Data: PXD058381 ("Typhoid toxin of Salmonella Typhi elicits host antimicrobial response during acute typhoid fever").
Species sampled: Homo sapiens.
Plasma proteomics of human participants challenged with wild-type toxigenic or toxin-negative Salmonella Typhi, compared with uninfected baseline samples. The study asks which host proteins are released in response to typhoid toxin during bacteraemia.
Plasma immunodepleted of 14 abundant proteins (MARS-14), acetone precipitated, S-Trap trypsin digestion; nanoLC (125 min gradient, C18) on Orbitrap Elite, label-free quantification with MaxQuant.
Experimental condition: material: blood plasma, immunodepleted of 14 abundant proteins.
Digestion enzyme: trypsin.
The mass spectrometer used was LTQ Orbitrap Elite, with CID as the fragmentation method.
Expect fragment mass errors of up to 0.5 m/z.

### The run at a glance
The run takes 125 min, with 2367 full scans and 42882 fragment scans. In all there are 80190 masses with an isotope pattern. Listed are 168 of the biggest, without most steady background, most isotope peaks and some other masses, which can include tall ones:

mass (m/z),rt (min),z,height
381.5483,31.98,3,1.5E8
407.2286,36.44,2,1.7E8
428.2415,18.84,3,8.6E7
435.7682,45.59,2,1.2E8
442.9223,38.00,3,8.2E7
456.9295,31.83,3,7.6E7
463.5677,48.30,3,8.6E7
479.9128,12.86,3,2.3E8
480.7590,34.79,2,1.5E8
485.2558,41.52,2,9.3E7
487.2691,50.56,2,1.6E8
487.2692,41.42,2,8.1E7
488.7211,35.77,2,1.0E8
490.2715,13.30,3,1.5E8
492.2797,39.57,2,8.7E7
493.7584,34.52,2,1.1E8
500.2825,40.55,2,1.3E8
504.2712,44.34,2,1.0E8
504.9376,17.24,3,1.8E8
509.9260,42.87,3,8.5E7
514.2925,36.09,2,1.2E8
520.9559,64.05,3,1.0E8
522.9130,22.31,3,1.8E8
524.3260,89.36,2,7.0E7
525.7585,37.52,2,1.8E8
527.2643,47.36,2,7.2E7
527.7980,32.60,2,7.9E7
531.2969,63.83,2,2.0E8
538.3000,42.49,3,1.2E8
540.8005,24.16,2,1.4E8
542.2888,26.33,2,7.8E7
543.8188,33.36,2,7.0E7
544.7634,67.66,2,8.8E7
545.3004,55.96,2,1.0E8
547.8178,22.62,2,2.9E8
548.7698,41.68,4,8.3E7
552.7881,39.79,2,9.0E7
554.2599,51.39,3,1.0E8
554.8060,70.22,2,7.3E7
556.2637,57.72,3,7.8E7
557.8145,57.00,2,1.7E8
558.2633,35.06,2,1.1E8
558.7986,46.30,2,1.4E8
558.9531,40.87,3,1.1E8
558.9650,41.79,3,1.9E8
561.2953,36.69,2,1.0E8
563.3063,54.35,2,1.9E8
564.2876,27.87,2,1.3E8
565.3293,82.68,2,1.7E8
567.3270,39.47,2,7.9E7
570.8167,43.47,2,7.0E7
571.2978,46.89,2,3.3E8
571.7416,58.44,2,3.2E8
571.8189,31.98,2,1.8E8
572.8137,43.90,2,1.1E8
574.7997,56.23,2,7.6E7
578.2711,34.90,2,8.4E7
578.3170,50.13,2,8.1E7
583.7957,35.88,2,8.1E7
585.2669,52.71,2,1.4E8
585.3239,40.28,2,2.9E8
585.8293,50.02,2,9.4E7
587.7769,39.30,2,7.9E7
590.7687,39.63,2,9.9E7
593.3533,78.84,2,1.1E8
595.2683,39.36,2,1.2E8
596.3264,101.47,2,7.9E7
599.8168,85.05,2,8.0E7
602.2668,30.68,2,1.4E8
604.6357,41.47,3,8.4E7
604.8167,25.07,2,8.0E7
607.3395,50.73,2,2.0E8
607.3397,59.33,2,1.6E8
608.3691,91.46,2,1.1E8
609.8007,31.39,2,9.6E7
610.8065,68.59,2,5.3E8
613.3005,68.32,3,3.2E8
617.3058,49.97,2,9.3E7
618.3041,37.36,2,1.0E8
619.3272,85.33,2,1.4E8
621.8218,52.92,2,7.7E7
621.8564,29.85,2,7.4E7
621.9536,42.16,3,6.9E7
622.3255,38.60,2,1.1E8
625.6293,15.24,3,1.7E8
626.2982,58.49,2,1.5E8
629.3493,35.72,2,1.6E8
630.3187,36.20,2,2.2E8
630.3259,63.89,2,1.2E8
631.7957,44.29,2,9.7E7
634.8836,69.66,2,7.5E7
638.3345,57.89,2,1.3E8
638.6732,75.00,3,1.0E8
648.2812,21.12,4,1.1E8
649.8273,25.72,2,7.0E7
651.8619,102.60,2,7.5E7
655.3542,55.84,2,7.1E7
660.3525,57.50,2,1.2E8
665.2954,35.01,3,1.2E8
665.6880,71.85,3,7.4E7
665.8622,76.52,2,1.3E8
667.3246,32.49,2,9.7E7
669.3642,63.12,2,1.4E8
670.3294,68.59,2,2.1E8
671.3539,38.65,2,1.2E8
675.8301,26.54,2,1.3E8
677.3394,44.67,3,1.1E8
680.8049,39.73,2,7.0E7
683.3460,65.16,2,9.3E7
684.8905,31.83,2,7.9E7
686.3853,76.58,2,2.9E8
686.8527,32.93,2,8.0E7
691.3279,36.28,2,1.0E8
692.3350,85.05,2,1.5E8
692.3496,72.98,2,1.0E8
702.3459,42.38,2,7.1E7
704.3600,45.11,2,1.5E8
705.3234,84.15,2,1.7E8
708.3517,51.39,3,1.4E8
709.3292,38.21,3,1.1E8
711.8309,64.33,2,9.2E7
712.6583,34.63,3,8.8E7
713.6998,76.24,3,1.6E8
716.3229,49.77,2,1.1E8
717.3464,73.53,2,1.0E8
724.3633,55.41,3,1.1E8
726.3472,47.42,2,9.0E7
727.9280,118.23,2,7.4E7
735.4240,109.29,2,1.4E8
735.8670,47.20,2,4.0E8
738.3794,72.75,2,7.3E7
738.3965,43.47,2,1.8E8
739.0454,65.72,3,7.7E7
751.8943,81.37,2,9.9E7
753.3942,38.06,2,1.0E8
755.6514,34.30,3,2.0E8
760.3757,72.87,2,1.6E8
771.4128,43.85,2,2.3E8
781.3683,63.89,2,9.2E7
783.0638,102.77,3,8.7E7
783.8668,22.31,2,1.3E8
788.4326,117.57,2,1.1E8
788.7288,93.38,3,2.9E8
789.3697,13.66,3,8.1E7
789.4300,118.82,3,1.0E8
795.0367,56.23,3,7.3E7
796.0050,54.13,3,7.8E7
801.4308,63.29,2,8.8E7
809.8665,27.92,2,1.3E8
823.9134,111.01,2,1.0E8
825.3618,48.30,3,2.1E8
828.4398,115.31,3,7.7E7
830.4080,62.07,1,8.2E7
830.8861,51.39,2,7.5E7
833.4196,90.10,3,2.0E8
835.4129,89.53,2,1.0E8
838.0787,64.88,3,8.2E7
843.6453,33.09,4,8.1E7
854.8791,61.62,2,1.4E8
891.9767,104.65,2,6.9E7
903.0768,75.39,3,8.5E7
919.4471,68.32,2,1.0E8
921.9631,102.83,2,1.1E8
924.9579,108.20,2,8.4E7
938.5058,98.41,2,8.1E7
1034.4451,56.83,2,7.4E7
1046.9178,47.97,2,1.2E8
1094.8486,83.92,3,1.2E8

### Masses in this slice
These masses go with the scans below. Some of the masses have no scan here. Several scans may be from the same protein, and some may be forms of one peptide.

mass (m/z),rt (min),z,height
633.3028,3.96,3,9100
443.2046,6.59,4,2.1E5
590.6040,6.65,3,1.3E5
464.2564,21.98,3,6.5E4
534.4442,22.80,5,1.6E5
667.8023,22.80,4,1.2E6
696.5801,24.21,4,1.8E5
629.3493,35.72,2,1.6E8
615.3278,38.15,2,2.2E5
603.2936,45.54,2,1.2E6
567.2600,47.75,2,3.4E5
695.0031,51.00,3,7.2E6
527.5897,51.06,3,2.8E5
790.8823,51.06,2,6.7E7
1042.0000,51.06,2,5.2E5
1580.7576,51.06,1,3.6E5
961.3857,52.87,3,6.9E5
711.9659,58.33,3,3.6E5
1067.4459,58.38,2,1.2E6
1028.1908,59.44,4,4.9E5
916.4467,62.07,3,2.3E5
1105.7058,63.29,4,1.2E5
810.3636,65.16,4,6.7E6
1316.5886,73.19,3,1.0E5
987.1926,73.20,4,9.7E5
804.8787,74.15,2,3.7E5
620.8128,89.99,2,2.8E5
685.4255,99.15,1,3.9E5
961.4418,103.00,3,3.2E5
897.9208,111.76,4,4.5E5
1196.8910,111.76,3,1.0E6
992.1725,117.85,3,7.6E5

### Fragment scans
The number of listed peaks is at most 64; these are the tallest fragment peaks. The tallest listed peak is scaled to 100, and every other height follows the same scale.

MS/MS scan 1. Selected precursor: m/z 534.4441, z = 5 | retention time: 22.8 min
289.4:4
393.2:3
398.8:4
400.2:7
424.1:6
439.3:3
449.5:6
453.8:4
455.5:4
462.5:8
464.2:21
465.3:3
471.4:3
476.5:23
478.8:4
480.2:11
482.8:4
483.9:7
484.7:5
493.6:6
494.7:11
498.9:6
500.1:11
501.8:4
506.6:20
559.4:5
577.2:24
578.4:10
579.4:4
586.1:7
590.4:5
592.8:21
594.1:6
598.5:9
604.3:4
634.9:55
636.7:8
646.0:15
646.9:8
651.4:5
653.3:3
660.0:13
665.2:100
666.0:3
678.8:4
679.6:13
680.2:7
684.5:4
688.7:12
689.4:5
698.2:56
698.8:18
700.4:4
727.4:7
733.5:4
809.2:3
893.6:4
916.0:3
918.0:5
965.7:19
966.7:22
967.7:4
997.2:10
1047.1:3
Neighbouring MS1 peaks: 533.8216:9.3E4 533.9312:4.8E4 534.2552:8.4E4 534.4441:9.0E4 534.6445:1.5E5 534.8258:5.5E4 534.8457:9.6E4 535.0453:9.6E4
Candidate: LGEDHKQC[Carbamidomethyl]VPHDQC[Carbamidomethyl]AC[Carbamidomethyl]GVLTSEK, 0.90
Source protein: Vitamin K-dependent protein Z (PROZ, P22891)
Peak labels: 464.2 is y_4; 577.2 is y_5; 733.5 is y_7; 684.5 is y_12(2+); 680.2 is b_6; 651.4 is b_11(2+); 592.8 is b_15(3+); 646.0 is b_16(3+); 997.2 is b_17(2+); 665.2 is b_17(3+); 698.2 is b_18(3+); 559.4 is y_5-18; 465.3 is y_4+i; 578.4 is y_5+i

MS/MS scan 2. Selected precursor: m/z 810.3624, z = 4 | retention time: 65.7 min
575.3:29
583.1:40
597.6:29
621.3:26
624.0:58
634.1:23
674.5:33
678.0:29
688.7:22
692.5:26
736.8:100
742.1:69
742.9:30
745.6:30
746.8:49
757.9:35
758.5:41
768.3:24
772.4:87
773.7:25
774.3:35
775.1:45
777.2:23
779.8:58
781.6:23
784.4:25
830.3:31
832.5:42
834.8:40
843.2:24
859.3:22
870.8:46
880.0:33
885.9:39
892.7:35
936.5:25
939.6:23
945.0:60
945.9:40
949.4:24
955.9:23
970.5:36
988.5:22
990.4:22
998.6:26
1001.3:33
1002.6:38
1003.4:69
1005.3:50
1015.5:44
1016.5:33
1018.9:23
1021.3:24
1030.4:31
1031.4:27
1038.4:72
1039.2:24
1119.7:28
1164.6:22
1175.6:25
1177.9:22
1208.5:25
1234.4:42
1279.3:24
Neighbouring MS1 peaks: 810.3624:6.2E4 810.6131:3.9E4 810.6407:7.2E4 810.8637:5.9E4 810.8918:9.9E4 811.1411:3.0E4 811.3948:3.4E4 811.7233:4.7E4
Candidate: VQSTELC[Carbamidomethyl]AGHLAGGTDSC[Carbamidomethyl]QGDSGGPLVC[Carbamidomethyl]FEK with an M+1 precursor, 0.45 / other, 0.55
Source protein: Plasminogen (PLG, P00747), if the peptide is right
Peak labels: 583.1 is y_4; 949.4 is y_8; 1208.5 is y_11; 1021.3 is y_20(2+); 742.1 is b_15(2+); 843.2 is b_17(2+); 1015.5 is b_20(2+); 988.5 is y_9-18; 1164.6 is b_24-18(2+)

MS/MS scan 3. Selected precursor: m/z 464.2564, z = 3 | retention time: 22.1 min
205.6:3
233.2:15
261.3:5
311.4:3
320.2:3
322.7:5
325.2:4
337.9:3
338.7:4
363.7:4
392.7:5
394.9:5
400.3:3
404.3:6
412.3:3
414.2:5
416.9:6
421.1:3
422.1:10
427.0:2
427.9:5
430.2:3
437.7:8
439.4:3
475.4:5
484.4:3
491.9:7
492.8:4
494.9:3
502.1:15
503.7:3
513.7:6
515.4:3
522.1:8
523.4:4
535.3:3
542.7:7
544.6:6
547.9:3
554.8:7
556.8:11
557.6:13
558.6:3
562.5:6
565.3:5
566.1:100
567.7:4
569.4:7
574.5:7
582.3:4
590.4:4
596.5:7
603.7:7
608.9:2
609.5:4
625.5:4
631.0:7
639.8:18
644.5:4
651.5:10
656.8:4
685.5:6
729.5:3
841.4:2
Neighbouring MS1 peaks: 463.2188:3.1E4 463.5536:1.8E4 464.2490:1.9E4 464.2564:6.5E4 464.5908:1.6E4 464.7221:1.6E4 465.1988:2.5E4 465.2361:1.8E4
Candidate: LFQVRANSAGATR, 0.99
Source protein: Gelsolin (GSN, P06396)
Peak labels: 404.3 is y_4; 475.4 is y_5; 502.1 is y_10(2+); 566.1 is y_11(2+); 639.8 is y_12(2+); 261.3 is b_2; 644.5 is b_5; 556.8 is y_11-18(2+); 233.2 is a_2

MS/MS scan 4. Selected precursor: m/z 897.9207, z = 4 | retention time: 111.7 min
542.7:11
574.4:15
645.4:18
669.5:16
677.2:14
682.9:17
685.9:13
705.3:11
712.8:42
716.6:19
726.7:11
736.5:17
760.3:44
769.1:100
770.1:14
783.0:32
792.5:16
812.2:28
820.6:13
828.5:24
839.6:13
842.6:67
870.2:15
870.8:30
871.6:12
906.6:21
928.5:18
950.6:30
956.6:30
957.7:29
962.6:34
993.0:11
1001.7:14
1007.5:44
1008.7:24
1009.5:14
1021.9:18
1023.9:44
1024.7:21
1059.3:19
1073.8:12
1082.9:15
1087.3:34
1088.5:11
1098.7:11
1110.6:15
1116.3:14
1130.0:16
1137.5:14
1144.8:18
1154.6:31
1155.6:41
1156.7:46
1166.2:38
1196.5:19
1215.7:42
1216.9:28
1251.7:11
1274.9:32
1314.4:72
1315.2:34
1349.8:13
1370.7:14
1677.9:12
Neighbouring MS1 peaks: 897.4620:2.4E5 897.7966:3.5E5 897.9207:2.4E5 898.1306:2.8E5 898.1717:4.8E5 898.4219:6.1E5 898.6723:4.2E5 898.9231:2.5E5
Candidate: C[Carbamidomethyl]SGTEASVVAPPPVVLLPDVETPSEEDC[Carbamidomethyl]MFGNGK, 0.90
Source protein: Plasminogen (PLG, P00747)
Peak labels: 928.5 is y_8; 1370.7 is y_12; 685.9 is y_12(2+); 736.5 is y_13(2+); 956.6 is y_17(2+); 1314.4 is y_24(2+); 1349.8 is y_25(2+); 792.5 is b_8; 962.6 is b_10; 1156.7 is b_12; 783.0 is b_16(2+); 1677.9 is b_17; 839.6 is b_17(2+); 1059.3 is b_11 or b_21(2+)

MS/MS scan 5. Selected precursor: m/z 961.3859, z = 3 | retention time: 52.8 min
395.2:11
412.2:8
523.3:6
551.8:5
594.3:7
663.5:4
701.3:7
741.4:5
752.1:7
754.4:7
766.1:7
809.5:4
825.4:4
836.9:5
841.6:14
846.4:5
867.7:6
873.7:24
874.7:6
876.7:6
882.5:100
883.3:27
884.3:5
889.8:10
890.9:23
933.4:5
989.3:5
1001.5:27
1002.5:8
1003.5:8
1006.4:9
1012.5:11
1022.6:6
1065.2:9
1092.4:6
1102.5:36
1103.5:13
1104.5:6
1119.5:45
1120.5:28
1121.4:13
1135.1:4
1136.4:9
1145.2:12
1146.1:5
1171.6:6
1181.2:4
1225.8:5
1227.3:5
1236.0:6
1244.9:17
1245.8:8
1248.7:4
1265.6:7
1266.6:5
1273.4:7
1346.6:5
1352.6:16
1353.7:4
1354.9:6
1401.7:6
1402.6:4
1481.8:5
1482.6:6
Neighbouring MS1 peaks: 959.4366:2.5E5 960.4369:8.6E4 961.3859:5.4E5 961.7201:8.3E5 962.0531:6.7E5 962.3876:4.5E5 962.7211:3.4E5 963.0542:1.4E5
Candidate: TDGC[Carbamidomethyl]QHFC[Carbamidomethyl]LPGQESYTC[Carbamidomethyl]SC[Carbamidomethyl]AQGYR, 0.99
Source protein: Vitamin K-dependent protein Z (PROZ, P22891)
Peak labels: 395.2 is y_3; 523.3 is y_4; 594.3 is y_5; 754.4 is y_6; 841.6 is y_7; 1001.5 is y_8; 1102.5 is y_9; 1265.6 is y_10; 1352.6 is y_11; 1481.8 is y_12; 741.4 is y_12(2+); 882.5 is y_15(2+); 889.8 is y_22(3+); 846.4 is b_7; 1006.4 is b_8; 1119.5 is b_9; 1401.7 is b_12; 701.3 is b_12(2+); 766.1 is b_13(2+); 809.5 is b_14(2+); 890.9 is b_15(2+); 1065.2 is b_18(2+); 1145.2 is b_19(2+); 1244.9 is b_21(2+); 1012.5 is b_17-18(2+); 1136.4 is b_19-18(2+) or b_19-17(2+); 1002.5 is y_8+i; 1103.5 is y_9+i; 1120.5 is b_9+i; 1266.6 is y_10+i; 1353.7 is y_11+i; 1402.6 is b_12+i; 1482.6 is y_12+i

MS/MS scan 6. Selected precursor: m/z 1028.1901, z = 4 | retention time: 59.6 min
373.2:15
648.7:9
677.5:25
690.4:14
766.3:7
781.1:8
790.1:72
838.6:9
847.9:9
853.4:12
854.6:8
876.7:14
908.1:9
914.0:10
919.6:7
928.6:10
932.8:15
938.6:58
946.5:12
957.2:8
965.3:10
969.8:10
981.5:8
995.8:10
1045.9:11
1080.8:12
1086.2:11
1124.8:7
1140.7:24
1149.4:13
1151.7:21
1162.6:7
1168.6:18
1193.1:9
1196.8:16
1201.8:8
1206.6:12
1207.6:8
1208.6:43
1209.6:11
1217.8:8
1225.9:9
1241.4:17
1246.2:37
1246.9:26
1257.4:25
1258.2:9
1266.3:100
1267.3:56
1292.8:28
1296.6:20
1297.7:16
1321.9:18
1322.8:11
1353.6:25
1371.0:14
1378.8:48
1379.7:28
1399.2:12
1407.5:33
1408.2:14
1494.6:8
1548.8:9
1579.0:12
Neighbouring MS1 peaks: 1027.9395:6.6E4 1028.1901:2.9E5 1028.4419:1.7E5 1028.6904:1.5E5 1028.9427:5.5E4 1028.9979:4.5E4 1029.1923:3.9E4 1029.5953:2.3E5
Candidate: FSPATHPSEGLEENYC[Carbamidomethyl]RNPDNDPQGPWC[Carbamidomethyl]YTTDPEK with an M+1 precursor, 0.80 / other, 0.20
Source protein: Plasminogen (PLG, P00747), if the peptide is right
Peak labels: 373.2 is y_3; 690.4 is y_6; 853.4 is y_7; 1296.6 is y_10; 648.7 is y_10(2+); 1353.6 is y_11; 677.5 is y_11(2+); 790.1 is y_13(2+); 1225.9 is y_20(2+); 1045.9 is b_18(2+); 1151.7 is b_20(2+); 1208.6 is b_21(2+); 1266.3 is b_22(2+); 1378.8 is b_24(2+); 919.6 is b_24(3+); 1407.5 is b_25(2+); 938.6 is b_25(3+); 1548.8 is b_27(2+); 1140.7 is b_29(3+); 1246.2 is b_32(3+); 854.6 is y_7+i; 1297.7 is y_10+i

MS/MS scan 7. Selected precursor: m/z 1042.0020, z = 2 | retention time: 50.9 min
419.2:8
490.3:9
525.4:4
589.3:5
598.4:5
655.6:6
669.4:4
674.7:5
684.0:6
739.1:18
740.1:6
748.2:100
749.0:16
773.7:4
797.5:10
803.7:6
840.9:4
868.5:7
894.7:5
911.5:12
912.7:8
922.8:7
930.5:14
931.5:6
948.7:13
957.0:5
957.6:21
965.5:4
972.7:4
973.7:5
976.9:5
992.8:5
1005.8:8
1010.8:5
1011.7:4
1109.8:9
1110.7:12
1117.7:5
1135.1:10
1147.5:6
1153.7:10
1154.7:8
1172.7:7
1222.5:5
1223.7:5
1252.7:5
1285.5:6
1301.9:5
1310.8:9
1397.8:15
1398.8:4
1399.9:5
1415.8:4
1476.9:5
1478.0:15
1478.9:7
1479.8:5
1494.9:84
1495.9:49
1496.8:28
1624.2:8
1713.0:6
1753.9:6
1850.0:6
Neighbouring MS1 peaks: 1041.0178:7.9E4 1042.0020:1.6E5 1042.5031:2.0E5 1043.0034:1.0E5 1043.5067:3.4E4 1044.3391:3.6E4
Candidate: VAC[Carbamidomethyl]EEPPFIENGAANLHSK, 0.99
Source protein: Coagulation factor XIII B chain (F13B, P05160)
Peak labels: 598.4 is y_5; 669.4 is y_6; 797.5 is y_8; 911.5 is y_9; 1153.7 is y_11; 1397.8 is y_13; 1494.9 is y_14; 748.2 is y_14(2+); 957.0 is y_17(2+); 992.8 is y_18(2+); 589.3 is b_5; 930.5 is b_8; 1172.7 is b_10; 1713.0 is b_16; 1850.0 is b_17; 1476.9 is y_14-18; 739.1 is y_14-18(2+); 912.7 is y_9+i; 931.5 is b_8+i; 1398.8 is y_13+i; 1495.9 is y_14+i

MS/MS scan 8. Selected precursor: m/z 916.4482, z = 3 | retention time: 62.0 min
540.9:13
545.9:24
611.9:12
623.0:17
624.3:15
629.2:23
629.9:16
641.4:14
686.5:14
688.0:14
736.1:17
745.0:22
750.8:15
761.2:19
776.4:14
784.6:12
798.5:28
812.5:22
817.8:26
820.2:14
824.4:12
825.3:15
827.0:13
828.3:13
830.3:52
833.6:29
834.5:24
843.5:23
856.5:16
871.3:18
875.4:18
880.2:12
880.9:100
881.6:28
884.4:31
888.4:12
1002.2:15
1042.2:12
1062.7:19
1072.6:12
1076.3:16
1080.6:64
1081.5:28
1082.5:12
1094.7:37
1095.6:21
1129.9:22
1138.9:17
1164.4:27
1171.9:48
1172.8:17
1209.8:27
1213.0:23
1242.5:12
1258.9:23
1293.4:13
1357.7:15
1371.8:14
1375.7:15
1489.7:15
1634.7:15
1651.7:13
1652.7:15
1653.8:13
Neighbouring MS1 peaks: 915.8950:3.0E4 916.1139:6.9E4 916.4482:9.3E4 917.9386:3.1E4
Candidate: C[Pyro-carbamidomethyl]SVAVEMRAGSQLGPGYQHHAQPKR, 0.30 / other, 0.70
Source protein: Kinesin-like protein KIF23 (KIF23, Q02241), if the peptide is right
Peak labels: 1375.7 is y_12; 745.0 is y_13(2+); 880.9 is y_16(2+); 1209.8 is y_22(2+); 629.2 is b_6; 856.5 is y_7-17; 888.4 is a_8

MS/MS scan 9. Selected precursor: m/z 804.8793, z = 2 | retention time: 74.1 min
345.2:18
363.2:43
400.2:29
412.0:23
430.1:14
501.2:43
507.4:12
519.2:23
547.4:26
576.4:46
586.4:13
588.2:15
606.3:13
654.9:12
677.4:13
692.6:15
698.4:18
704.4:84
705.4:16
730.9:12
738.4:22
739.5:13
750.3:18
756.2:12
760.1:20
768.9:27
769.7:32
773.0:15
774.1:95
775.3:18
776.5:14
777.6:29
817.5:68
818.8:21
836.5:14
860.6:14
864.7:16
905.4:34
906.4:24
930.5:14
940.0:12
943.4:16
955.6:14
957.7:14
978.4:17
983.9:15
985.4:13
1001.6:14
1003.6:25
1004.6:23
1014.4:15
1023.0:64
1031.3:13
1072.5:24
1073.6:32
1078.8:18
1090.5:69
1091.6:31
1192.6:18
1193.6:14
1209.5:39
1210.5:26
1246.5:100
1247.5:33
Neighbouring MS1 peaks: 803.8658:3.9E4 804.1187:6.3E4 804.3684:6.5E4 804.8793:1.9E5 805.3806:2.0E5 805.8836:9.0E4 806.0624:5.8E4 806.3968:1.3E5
Candidate: [Formyl]-SGSSTASWIQNVDTK, 0.30 / other, 0.70
Source protein: Apolipoprotein B-100 (APOB, P04114), if the peptide is right
Peak labels: 363.2 is y_3; 576.4 is y_5; 704.4 is y_6; 817.5 is y_7; 1003.6 is y_8; 1090.5 is y_9; 519.2 is b_6; 606.3 is b_7; 905.4 is b_9; 1246.5 is b_12; 345.2 is y_3-18; 1072.5 is y_9-18; 1073.6 is y_9-17; 430.1 is b_5-18; 501.2 is b_6-18; 588.2 is b_7-18; 705.4 is y_6+i; 906.4 is b_9+i; 1091.6 is y_9+i; 1247.5 is b_12+i

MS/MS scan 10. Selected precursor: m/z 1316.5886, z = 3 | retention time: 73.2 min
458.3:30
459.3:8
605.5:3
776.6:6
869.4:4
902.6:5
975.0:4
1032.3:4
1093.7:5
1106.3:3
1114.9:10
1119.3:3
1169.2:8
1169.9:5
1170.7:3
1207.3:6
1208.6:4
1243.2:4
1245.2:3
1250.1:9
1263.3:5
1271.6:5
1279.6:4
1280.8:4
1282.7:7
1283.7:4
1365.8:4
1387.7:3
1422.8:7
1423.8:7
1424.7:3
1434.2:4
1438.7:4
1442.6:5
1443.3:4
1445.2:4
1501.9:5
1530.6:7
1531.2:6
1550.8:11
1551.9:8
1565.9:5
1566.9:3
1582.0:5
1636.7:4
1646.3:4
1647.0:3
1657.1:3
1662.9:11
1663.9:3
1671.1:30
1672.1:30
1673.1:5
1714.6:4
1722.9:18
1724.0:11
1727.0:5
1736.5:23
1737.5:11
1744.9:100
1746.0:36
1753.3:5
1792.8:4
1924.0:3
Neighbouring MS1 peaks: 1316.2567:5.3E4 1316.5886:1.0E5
Candidate: TPENYPNAGLTMN[Deamidated]YC[Carbamidomethyl]RNPDADKGPWC[Carbamidomethyl]FTTDPSVR with an M+2 precursor, 0.65 / TPENYPNAGLTMNYC[Carbamidomethyl]RN[Deamidated]PDADKGPWC[Carbamidomethyl]FTTDPSVR with an M+2 precursor, 0.20
Source protein: Plasminogen (PLG, P00747)
Peak labels, taking the likeliest candidate: 458.3 is y_4; 1365.8 is y_11; 1422.8 is y_12; 1550.8 is y_13; 975.0 is y_17(2+); 1032.3 is y_18(2+); 1445.2 is y_24(2+); 1501.9 is y_25(2+); 1565.9 is y_27(2+); 1671.1 is y_29(2+); 1114.9 is y_29(3+); 1250.1 is y_32(3+); 605.5 is b_5; 1636.7 is b_28(2+); 1744.9 is b_30(2+); 1387.7 is b_13-17; 459.3 is y_4+i; 1551.9 is y_13+i

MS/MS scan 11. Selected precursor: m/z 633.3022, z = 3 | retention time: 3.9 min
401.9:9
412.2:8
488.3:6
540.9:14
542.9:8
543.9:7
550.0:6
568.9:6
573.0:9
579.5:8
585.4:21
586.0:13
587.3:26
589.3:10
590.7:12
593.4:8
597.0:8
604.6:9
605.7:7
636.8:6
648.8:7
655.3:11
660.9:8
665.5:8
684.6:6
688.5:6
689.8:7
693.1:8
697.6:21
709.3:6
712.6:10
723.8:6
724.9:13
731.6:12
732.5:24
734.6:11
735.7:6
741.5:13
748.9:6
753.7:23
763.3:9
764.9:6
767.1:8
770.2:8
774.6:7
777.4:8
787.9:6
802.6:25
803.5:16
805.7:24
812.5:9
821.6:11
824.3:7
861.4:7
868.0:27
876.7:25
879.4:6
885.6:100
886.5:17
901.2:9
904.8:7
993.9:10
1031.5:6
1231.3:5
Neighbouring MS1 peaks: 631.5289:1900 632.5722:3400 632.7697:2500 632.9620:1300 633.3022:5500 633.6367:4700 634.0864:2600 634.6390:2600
Candidate: KC[Carbamidomethyl]QSWSSMTPHRHQK, 0.99
Source protein: Plasminogen (PLG, P00747)
Peak labels: 412.2 is y_3; 802.6 is y_6; 401.9 is y_6(2+); 604.6 is y_10(2+); 741.5 is y_12(2+); 805.7 is y_13(2+); 885.6 is y_14(2+); 590.7 is y_14(3+); 777.4 is b_6; 812.5 is b_13(2+); 732.5 is y_12-18(2+); 876.7 is b_14(2+) or y_14-18(2+); 803.5 is y_6+i

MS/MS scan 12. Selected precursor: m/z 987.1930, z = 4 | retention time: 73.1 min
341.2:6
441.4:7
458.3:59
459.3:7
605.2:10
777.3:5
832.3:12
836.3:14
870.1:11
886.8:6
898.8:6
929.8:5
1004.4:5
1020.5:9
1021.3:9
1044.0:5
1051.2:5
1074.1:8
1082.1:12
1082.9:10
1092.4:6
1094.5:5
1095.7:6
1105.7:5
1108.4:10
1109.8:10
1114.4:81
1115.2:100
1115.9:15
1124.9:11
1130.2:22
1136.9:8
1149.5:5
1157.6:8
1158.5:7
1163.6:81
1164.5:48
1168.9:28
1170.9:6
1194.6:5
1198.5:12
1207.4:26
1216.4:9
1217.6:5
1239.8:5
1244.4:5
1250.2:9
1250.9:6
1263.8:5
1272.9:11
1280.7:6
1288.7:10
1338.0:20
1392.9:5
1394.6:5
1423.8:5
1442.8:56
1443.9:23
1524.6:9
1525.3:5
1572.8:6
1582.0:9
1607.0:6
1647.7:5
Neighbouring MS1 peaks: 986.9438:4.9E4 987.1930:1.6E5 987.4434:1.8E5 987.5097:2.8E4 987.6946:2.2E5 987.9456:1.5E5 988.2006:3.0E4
Candidate: TPENYPNAGLTMNYC[Carbamidomethyl]RNPDADKGPWC[Carbamidomethyl]FTTDPSVR with an M+1 precursor, 0.40 / TPENYPNAGLTMN[Deamidated]YC[Carbamidomethyl]RNPDADKGPWC[Carbamidomethyl]FTTDPSVR, 0.05 / other, 0.55
Source protein: Plasminogen (PLG, P00747), if the peptide is right
Peak labels, taking the likeliest candidate: 458.3 is y_4; 1109.8 is y_19(2+); 929.8 is y_23(3+); 1020.5 is y_26(3+); 1044.0 is y_27(3+); 1082.1 is y_28(3+); 1114.4 is y_29(3+); 1168.9 is y_30(3+); 605.2 is b_5; 1124.9 is b_29(3+); 1163.6 is b_30(3+); 441.4 is y_4-17; 1647.7 is y_14-18; 459.3 is y_4+i

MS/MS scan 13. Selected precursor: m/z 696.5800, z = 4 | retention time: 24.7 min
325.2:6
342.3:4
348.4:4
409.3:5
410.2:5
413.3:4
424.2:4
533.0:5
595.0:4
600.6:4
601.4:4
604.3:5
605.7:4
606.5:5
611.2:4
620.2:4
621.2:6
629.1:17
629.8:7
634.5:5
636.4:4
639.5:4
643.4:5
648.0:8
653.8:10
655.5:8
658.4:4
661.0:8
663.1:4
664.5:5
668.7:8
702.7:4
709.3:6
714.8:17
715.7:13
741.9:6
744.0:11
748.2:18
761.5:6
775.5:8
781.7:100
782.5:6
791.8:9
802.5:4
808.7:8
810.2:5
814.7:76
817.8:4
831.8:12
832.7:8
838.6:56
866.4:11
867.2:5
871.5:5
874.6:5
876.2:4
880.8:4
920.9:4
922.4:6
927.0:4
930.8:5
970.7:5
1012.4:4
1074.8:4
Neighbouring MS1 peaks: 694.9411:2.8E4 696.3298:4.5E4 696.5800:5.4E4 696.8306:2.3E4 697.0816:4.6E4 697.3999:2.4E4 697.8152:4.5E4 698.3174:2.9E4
Candidate: GNVAVTVSGHTC[Carbamidomethyl]QHWSAQTPHTHNR with an M+1 precursor, 0.85 / other, 0.15
Source protein: Plasminogen (PLG, P00747)
Peak labels: 714.8 is y_18(3+); 781.7 is y_20(3+); 814.7 is y_21(3+); 342.3 is b_4; 424.2 is b_5-17

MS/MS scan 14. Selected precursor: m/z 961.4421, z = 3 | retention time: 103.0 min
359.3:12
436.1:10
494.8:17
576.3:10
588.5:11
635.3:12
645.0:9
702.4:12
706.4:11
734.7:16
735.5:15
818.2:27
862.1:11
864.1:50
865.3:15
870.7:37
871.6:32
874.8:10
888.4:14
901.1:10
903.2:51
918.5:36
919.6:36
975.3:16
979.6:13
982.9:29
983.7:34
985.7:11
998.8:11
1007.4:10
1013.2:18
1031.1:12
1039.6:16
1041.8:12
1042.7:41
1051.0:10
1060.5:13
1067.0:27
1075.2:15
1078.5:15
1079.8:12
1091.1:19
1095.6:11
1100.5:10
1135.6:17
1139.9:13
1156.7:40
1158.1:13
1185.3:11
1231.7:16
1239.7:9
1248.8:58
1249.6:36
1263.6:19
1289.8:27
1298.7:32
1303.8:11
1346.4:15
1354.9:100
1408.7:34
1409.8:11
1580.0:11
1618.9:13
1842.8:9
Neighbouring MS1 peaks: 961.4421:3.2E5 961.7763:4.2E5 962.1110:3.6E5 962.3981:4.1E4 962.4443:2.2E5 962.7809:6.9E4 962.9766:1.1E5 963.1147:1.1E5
Candidate: VPSSYAEALC[Carbamidomethyl]GLC[Carbamidomethyl]GNFNGDPADDLALR, 0.99
Source protein: IgGFc-binding protein (FCGBP, Q9Y6R7)
Peak labels: 359.3 is y_3; 702.4 is y_6; 870.7 is y_8; 436.1 is y_8(2+); 985.7 is y_9; 1042.7 is y_10; 1156.7 is y_11; 1303.8 is y_12; 818.2 is y_15(2+); 874.8 is y_16(2+); 903.2 is y_17(2+); 1039.6 is y_19(2+); 1075.2 is y_20(2+); 918.5 is b_9; 1078.5 is b_10; 1135.6 is b_11; 1248.8 is b_12; 1408.7 is b_13; 864.1 is b_16(2+); 1007.4 is b_19(2+); 1091.1 is b_21(2+); 1354.9 is b_26(2+); 706.4 is a_7; 1139.9 is y_21(2+) or b_22-18(2+); 1409.8 is b_13+i

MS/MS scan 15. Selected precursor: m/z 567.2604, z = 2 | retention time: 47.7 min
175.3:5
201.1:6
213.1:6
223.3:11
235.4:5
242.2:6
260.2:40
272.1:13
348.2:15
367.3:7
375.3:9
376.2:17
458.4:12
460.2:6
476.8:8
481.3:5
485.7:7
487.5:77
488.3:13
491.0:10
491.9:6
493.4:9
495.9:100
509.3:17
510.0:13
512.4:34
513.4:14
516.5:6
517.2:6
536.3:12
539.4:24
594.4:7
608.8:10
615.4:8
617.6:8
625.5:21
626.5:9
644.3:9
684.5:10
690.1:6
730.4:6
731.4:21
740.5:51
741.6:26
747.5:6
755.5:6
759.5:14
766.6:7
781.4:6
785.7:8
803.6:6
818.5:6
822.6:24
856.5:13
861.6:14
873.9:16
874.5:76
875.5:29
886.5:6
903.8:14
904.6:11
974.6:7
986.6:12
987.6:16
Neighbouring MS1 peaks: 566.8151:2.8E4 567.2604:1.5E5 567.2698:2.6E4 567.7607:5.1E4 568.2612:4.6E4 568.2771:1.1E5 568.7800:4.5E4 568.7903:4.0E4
Candidate: [Formyl]-DSYDLHDLK, 0.80 / DS[Formyl]YDLHDLK, 0.05 / other, 0.15
The doubt is over which residue is modified.
Source protein: Apolipoprotein B-100 (APOB, P04114)
Peak labels, taking the likeliest candidate: 260.2 is y_2; 375.3 is y_3; 512.4 is y_4; 625.5 is y_5; 740.5 is y_6; 903.8 is y_7; 495.9 is y_8(2+); 509.3 is b_4; 759.5 is b_6; 874.5 is b_7; 987.6 is b_8; 242.2 is y_2-18; 886.5 is y_7-17; 213.1 is b_2-18; 376.2 is b_3-18; 856.5 is b_7-18; 594.4 is a_5; 731.4 is a_6; 513.4 is y_4+i; 626.5 is y_5+i; 741.6 is y_6+i; 875.5 is b_7+i

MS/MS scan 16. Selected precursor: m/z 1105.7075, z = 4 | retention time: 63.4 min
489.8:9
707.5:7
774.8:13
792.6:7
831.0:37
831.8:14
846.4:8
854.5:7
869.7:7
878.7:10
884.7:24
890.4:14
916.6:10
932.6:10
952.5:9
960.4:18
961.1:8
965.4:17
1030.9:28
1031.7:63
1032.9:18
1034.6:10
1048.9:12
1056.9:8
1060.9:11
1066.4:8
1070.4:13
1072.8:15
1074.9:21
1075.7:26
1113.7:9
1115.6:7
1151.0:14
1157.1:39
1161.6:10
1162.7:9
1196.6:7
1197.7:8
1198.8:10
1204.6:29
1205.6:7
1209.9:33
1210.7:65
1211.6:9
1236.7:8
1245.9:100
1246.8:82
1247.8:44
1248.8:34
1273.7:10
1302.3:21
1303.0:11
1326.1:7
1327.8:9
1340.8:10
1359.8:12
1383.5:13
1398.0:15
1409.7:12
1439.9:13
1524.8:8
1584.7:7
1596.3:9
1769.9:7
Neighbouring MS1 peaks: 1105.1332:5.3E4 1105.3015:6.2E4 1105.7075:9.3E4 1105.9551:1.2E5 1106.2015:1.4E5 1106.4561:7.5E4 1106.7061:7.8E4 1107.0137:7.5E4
Candidate: LDDGDYLC[Carbamidomethyl]EDGC[Carbamidomethyl]QNNC[Carbamidomethyl]PAC[Carbamidomethyl]TPGQAQHYEGDRLC[Carbamidomethyl]GMLTK with an M+1 precursor, 0.60 / LDDGDYLC[Carbamidomethyl]EDGC[Carbamidomethyl]QNNC[Carbamidomethyl]PAC[Carbamidomethyl]TPGQAQ[Deamidated]HYEGDRLC[Carbamidomethyl]GMLTK, 0.20 / other, 0.20
The 1 Da shift has two readings: isotope or deamidation.
Source protein: IgGFc-binding protein (FCGBP, Q9Y6R7), if the peptide is right
Peak labels, taking the likeliest candidate: 489.8 is y_8(2+); 854.5 is y_14(2+); 1161.6 is y_20(2+); 774.8 is y_20(3+); 1245.9 is y_22(2+); 831.0 is y_22(3+); 1439.9 is y_25(2+); 1113.7 is y_29(3+); 1209.9 is y_31(3+); 1302.3 is y_33(3+); 952.5 is b_8; 1196.6 is b_10; 707.5 is b_12(2+); 965.4 is b_16(2+); 1072.8 is y_19-18(2+); 1236.7 is y_22-18(2+); 960.4 is y_8-18 or y_25(3+)

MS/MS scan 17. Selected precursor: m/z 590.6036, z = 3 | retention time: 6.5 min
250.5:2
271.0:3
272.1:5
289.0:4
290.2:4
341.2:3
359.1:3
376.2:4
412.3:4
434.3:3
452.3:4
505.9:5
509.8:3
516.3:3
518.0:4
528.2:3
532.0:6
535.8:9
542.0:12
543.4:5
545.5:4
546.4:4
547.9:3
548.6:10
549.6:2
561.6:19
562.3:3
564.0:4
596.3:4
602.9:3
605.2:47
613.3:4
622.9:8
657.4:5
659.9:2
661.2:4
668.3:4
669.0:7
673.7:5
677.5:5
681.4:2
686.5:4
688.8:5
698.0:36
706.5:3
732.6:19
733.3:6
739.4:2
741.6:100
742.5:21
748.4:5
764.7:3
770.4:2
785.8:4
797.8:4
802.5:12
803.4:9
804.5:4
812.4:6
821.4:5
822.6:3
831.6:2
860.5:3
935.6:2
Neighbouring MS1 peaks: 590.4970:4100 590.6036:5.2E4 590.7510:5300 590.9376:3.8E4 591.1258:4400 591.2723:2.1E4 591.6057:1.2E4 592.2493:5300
Against scan 11, this peptide measures about 128.10 Da lighter. The peaks in common include scan 11's y_3, y_6 and y_12(2+).
Candidate: C[Carbamidomethyl]QSWSSMTPHRHQK, 0.99
Source protein: Plasminogen (PLG, P00747)
Peak labels: 412.3 is y_3; 802.5 is y_6; 561.6 is y_9(2+); 605.2 is y_10(2+); 698.0 is y_11(2+); 741.6 is y_12(2+); 289.0 is b_2; 376.2 is b_3; 562.3 is b_4; 542.0 is b_13(3+); 732.6 is y_12-18(2+)

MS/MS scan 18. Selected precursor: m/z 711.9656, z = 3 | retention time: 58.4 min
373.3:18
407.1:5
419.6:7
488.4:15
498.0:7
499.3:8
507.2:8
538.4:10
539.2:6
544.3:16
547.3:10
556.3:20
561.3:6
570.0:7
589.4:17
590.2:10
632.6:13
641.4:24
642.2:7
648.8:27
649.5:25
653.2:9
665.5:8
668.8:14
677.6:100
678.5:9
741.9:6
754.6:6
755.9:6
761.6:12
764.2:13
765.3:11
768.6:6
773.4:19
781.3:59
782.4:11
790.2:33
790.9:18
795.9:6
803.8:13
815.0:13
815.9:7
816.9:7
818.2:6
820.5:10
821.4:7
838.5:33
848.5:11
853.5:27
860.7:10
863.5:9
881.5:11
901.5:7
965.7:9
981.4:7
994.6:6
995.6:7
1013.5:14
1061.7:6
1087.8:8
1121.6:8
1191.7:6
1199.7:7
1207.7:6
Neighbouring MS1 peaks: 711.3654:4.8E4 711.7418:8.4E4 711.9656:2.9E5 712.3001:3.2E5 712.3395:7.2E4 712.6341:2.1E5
Candidate: NPDNDPQGPWC[Carbamidomethyl]YTTDPEK, 0.99
Source protein: Plasminogen (PLG, P00747)
Peak labels: 373.3 is y_3; 488.4 is y_4; 589.4 is y_5; 853.5 is y_7; 1013.5 is y_8; 648.8 is y_10(2+); 677.6 is y_11(2+); 790.2 is y_13(2+); 556.3 is b_5; 781.3 is b_7; 838.5 is b_8; 1121.6 is b_10; 561.3 is b_10(2+); 641.4 is b_11(2+); 773.4 is b_13(2+); 881.5 is b_15(2+); 994.6 is b_17(2+); 815.0 is b_14-18(2+); 782.4 is b_7+i

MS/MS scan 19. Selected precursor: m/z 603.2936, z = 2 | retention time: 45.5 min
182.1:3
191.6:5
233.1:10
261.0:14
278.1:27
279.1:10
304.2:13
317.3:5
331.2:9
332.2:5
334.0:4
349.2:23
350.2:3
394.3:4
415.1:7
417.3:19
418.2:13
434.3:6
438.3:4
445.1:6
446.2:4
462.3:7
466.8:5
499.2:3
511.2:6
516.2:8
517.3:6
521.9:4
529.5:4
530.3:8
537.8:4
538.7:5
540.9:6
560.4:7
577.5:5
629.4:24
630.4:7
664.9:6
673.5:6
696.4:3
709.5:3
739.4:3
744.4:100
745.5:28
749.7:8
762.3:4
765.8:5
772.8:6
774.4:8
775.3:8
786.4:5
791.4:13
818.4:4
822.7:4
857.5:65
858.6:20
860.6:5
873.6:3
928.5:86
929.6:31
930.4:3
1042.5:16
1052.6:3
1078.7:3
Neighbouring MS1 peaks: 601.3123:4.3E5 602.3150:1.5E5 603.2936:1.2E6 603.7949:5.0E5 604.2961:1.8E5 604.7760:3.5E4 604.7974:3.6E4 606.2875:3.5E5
Candidate: YNALDLTNN[Ammonia-loss]GK, 0.50 / YNALDLTN[Ammonia-loss]NGK, 0.20 / other, 0.30
The doubt is over which residue is modified.
Source protein: Apolipoprotein B-100 (APOB, P04114), if the peptide is right
Peak labels, taking the likeliest candidate: 415.1 is y_4; 516.2 is y_5; 629.4 is y_6; 744.4 is y_7; 857.5 is y_8; 928.5 is y_9; 1042.5 is y_10; 278.1 is b_2; 349.2 is b_3; 462.3 is b_4; 791.4 is b_7; 499.2 is y_5-17; 261.0 is b_2-17; 331.2 is b_3-18; 774.4 is b_7-17; 434.3 is a_4; 350.2 is b_3+i; 630.4 is y_6+i; 745.5 is y_7+i; 858.6 is y_8+i; 929.6 is y_9+i

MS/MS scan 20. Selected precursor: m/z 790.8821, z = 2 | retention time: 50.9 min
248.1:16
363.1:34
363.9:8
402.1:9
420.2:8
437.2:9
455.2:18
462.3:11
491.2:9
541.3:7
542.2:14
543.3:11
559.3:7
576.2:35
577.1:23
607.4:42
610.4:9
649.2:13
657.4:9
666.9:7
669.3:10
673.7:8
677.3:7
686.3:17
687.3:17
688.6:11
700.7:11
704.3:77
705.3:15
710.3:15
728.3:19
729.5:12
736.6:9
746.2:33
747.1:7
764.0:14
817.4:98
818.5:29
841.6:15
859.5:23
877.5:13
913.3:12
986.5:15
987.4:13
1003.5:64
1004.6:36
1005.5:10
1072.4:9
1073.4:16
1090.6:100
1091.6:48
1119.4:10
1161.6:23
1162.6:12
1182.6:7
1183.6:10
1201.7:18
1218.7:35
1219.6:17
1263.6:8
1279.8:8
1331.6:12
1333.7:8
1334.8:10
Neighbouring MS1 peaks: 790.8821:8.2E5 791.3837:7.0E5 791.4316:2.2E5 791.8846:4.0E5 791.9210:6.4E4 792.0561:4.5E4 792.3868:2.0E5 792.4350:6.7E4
Candidate: SGSSTASWIQNVDTK, 0.99
Source protein: Apolipoprotein B-100 (APOB, P04114)
Peak labels: 248.1 is y_2; 363.1 is y_3; 462.3 is y_4; 576.2 is y_5; 704.3 is y_6; 817.4 is y_7; 1003.5 is y_8; 1090.6 is y_9; 1161.6 is y_10; 420.2 is b_5; 491.2 is b_6; 877.5 is b_9; 1119.4 is b_11; 1218.7 is b_12; 1333.7 is b_13; 559.3 is y_5-17; 686.3 is y_6-18; 1073.4 is y_9-17; 1331.6 is y_12-18; 402.1 is b_5-18; 746.2 is b_8-18; 363.9 is y_3+i; 705.3 is y_6+i; 747.1 is b_8-18+i; 818.5 is y_7+i; 1004.6 is y_8+i; 1091.6 is y_9+i; 1162.6 is y_10+i; 1219.6 is b_12+i

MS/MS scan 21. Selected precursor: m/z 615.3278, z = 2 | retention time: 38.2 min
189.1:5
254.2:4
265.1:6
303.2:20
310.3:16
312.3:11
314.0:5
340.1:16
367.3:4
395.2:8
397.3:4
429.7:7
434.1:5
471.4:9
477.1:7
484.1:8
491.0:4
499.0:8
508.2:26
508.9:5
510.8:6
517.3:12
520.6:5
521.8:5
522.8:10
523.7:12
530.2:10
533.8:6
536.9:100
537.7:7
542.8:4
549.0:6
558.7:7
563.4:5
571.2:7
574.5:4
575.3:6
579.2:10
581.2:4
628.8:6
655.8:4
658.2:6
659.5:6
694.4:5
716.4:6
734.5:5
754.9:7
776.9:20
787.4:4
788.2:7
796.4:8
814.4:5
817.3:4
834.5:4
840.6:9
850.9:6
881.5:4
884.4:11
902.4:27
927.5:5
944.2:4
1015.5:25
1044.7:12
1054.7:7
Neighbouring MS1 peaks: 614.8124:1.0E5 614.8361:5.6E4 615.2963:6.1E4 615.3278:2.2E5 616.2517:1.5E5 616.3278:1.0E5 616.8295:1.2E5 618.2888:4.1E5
Candidate: LTIS[Formyl]EQNIQR, 0.90
Source protein: Apolipoprotein B-100 (APOB, P04114)
Peak labels: 303.2 is y_2; 530.2 is y_4; 787.4 is y_6; 902.4 is y_7; 1015.5 is y_8; 508.2 is y_8(2+); 814.4 is b_7; 927.5 is b_8; 884.4 is y_7-18; 310.3 is b_3-18; 796.4 is b_7-18

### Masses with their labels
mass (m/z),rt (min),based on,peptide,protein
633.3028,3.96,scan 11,KC[Carbamidomethyl]QSWSSMTPHRHQK,PLG
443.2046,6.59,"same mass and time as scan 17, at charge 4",C[Carbamidomethyl]QSWSSMTPHRHQK,PLG
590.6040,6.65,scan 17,C[Carbamidomethyl]QSWSSMTPHRHQK,PLG
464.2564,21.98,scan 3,LFQVRANSAGATR,GSN
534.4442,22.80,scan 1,LGEDHKQC[Carbamidomethyl]VPHDQC[Carbamidomethyl]AC[Carbamidomethyl]GVLTSEK,PROZ
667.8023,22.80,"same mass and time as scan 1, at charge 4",LGEDHKQC[Carbamidomethyl]VPHDQC[Carbamidomethyl]AC[Carbamidomethyl]GVLTSEK,PROZ
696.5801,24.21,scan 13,GNVAVTVSGHTC[Carbamidomethyl]QHWSAQTPHTHNR with an M+1 precursor,PLG
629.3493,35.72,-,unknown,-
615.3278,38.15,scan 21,LTIS[Formyl]EQNIQR,APOB
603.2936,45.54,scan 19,YNALDLTNN[Ammonia-loss]GK (uncertain),"APOB, if the peptide is right"
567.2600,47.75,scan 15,[Formyl]-DSYDLHDLK (site uncertain),APOB
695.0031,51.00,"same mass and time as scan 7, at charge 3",VAC[Carbamidomethyl]EEPPFIENGAANLHSK,F13B
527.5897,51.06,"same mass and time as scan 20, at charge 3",SGSSTASWIQNVDTK,APOB
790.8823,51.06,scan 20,SGSSTASWIQNVDTK,APOB
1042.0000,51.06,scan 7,VAC[Carbamidomethyl]EEPPFIENGAANLHSK,F13B
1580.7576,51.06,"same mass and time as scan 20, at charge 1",SGSSTASWIQNVDTK,APOB
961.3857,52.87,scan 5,TDGC[Carbamidomethyl]QHFC[Carbamidomethyl]LPGQESYTC[Carbamidomethyl]SC[Carbamidomethyl]AQGYR,PROZ
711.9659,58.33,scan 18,NPDNDPQGPWC[Carbamidomethyl]YTTDPEK,PLG
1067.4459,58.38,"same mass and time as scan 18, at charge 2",NPDNDPQGPWC[Carbamidomethyl]YTTDPEK,PLG
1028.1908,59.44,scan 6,FSPATHPSEGLEENYC[Carbamidomethyl]RNPDNDPQGPWC[Carbamidomethyl]YTTDPEK with an M+1 precursor (uncertain),"PLG, if the peptide is right"
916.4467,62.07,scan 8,C[Pyro-carbamidomethyl]SVAVEMRAGSQLGPGYQHHAQPKR (only a guess),"KIF23, if the peptide is right"
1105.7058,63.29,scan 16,LDDGDYLC[Carbamidomethyl]EDGC[Carbamidomethyl]QNNC[Carbamidomethyl]PAC[Carbamidomethyl]TPGQAQHYEGDRLC[Carbamidomethyl]GMLTK with an M+1 precursor (uncertain),"FCGBP, if the peptide is right"
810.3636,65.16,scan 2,VQSTELC[Carbamidomethyl]AGHLAGGTDSC[Carbamidomethyl]QGDSGGPLVC[Carbamidomethyl]FEK with an M+1 precursor (only a guess),"PLG, if the peptide is right"
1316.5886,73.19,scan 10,TPENYPNAGLTMN[Deamidated]YC[Carbamidomethyl]RNPDADKGPWC[Carbamidomethyl]FTTDPSVR with an M+2 precursor (uncertain),PLG
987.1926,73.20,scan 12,TPENYPNAGLTMNYC[Carbamidomethyl]RNPDADKGPWC[Carbamidomethyl]FTTDPSVR with an M+1 precursor (only a guess),"PLG, if the peptide is right"
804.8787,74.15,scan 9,[Formyl]-SGSSTASWIQNVDTK (only a guess),"APOB, if the peptide is right"
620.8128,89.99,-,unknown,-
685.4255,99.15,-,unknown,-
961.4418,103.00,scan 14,VPSSYAEALC[Carbamidomethyl]GLC[Carbamidomethyl]GNFNGDPADDLALR,FCGBP
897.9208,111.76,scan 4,C[Carbamidomethyl]SGTEASVVAPPPVVLLPDVETPSEEDC[Carbamidomethyl]MFGNGK,PLG
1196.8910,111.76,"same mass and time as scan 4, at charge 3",C[Carbamidomethyl]SGTEASVVAPPPVVLLPDVETPSEEDC[Carbamidomethyl]MFGNGK,PLG
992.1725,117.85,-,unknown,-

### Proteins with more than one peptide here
- Scans 1 and 5: 2 peptides of Vitamin K-dependent protein Z (PROZ, P22891). These scans cover residues 134-180 of its 400 residues.
- Scans 4, 10, 11, 13, 17 and 18: 6 peptides of Plasminogen (PLG, P00747). These scans cover residues 154-171, 285-309, 397-445 and 454-487 of its 810 residues. Scans 2, 6 and 12 may belong here too.
- Scans 15, 20 and 21: 3 peptides of Apolipoprotein B-100 (APOB, P04114). These scans cover residues 335-344, 2187-2195 and 2241-2255 of its 4563 residues. Scans 9 and 19 may belong here too.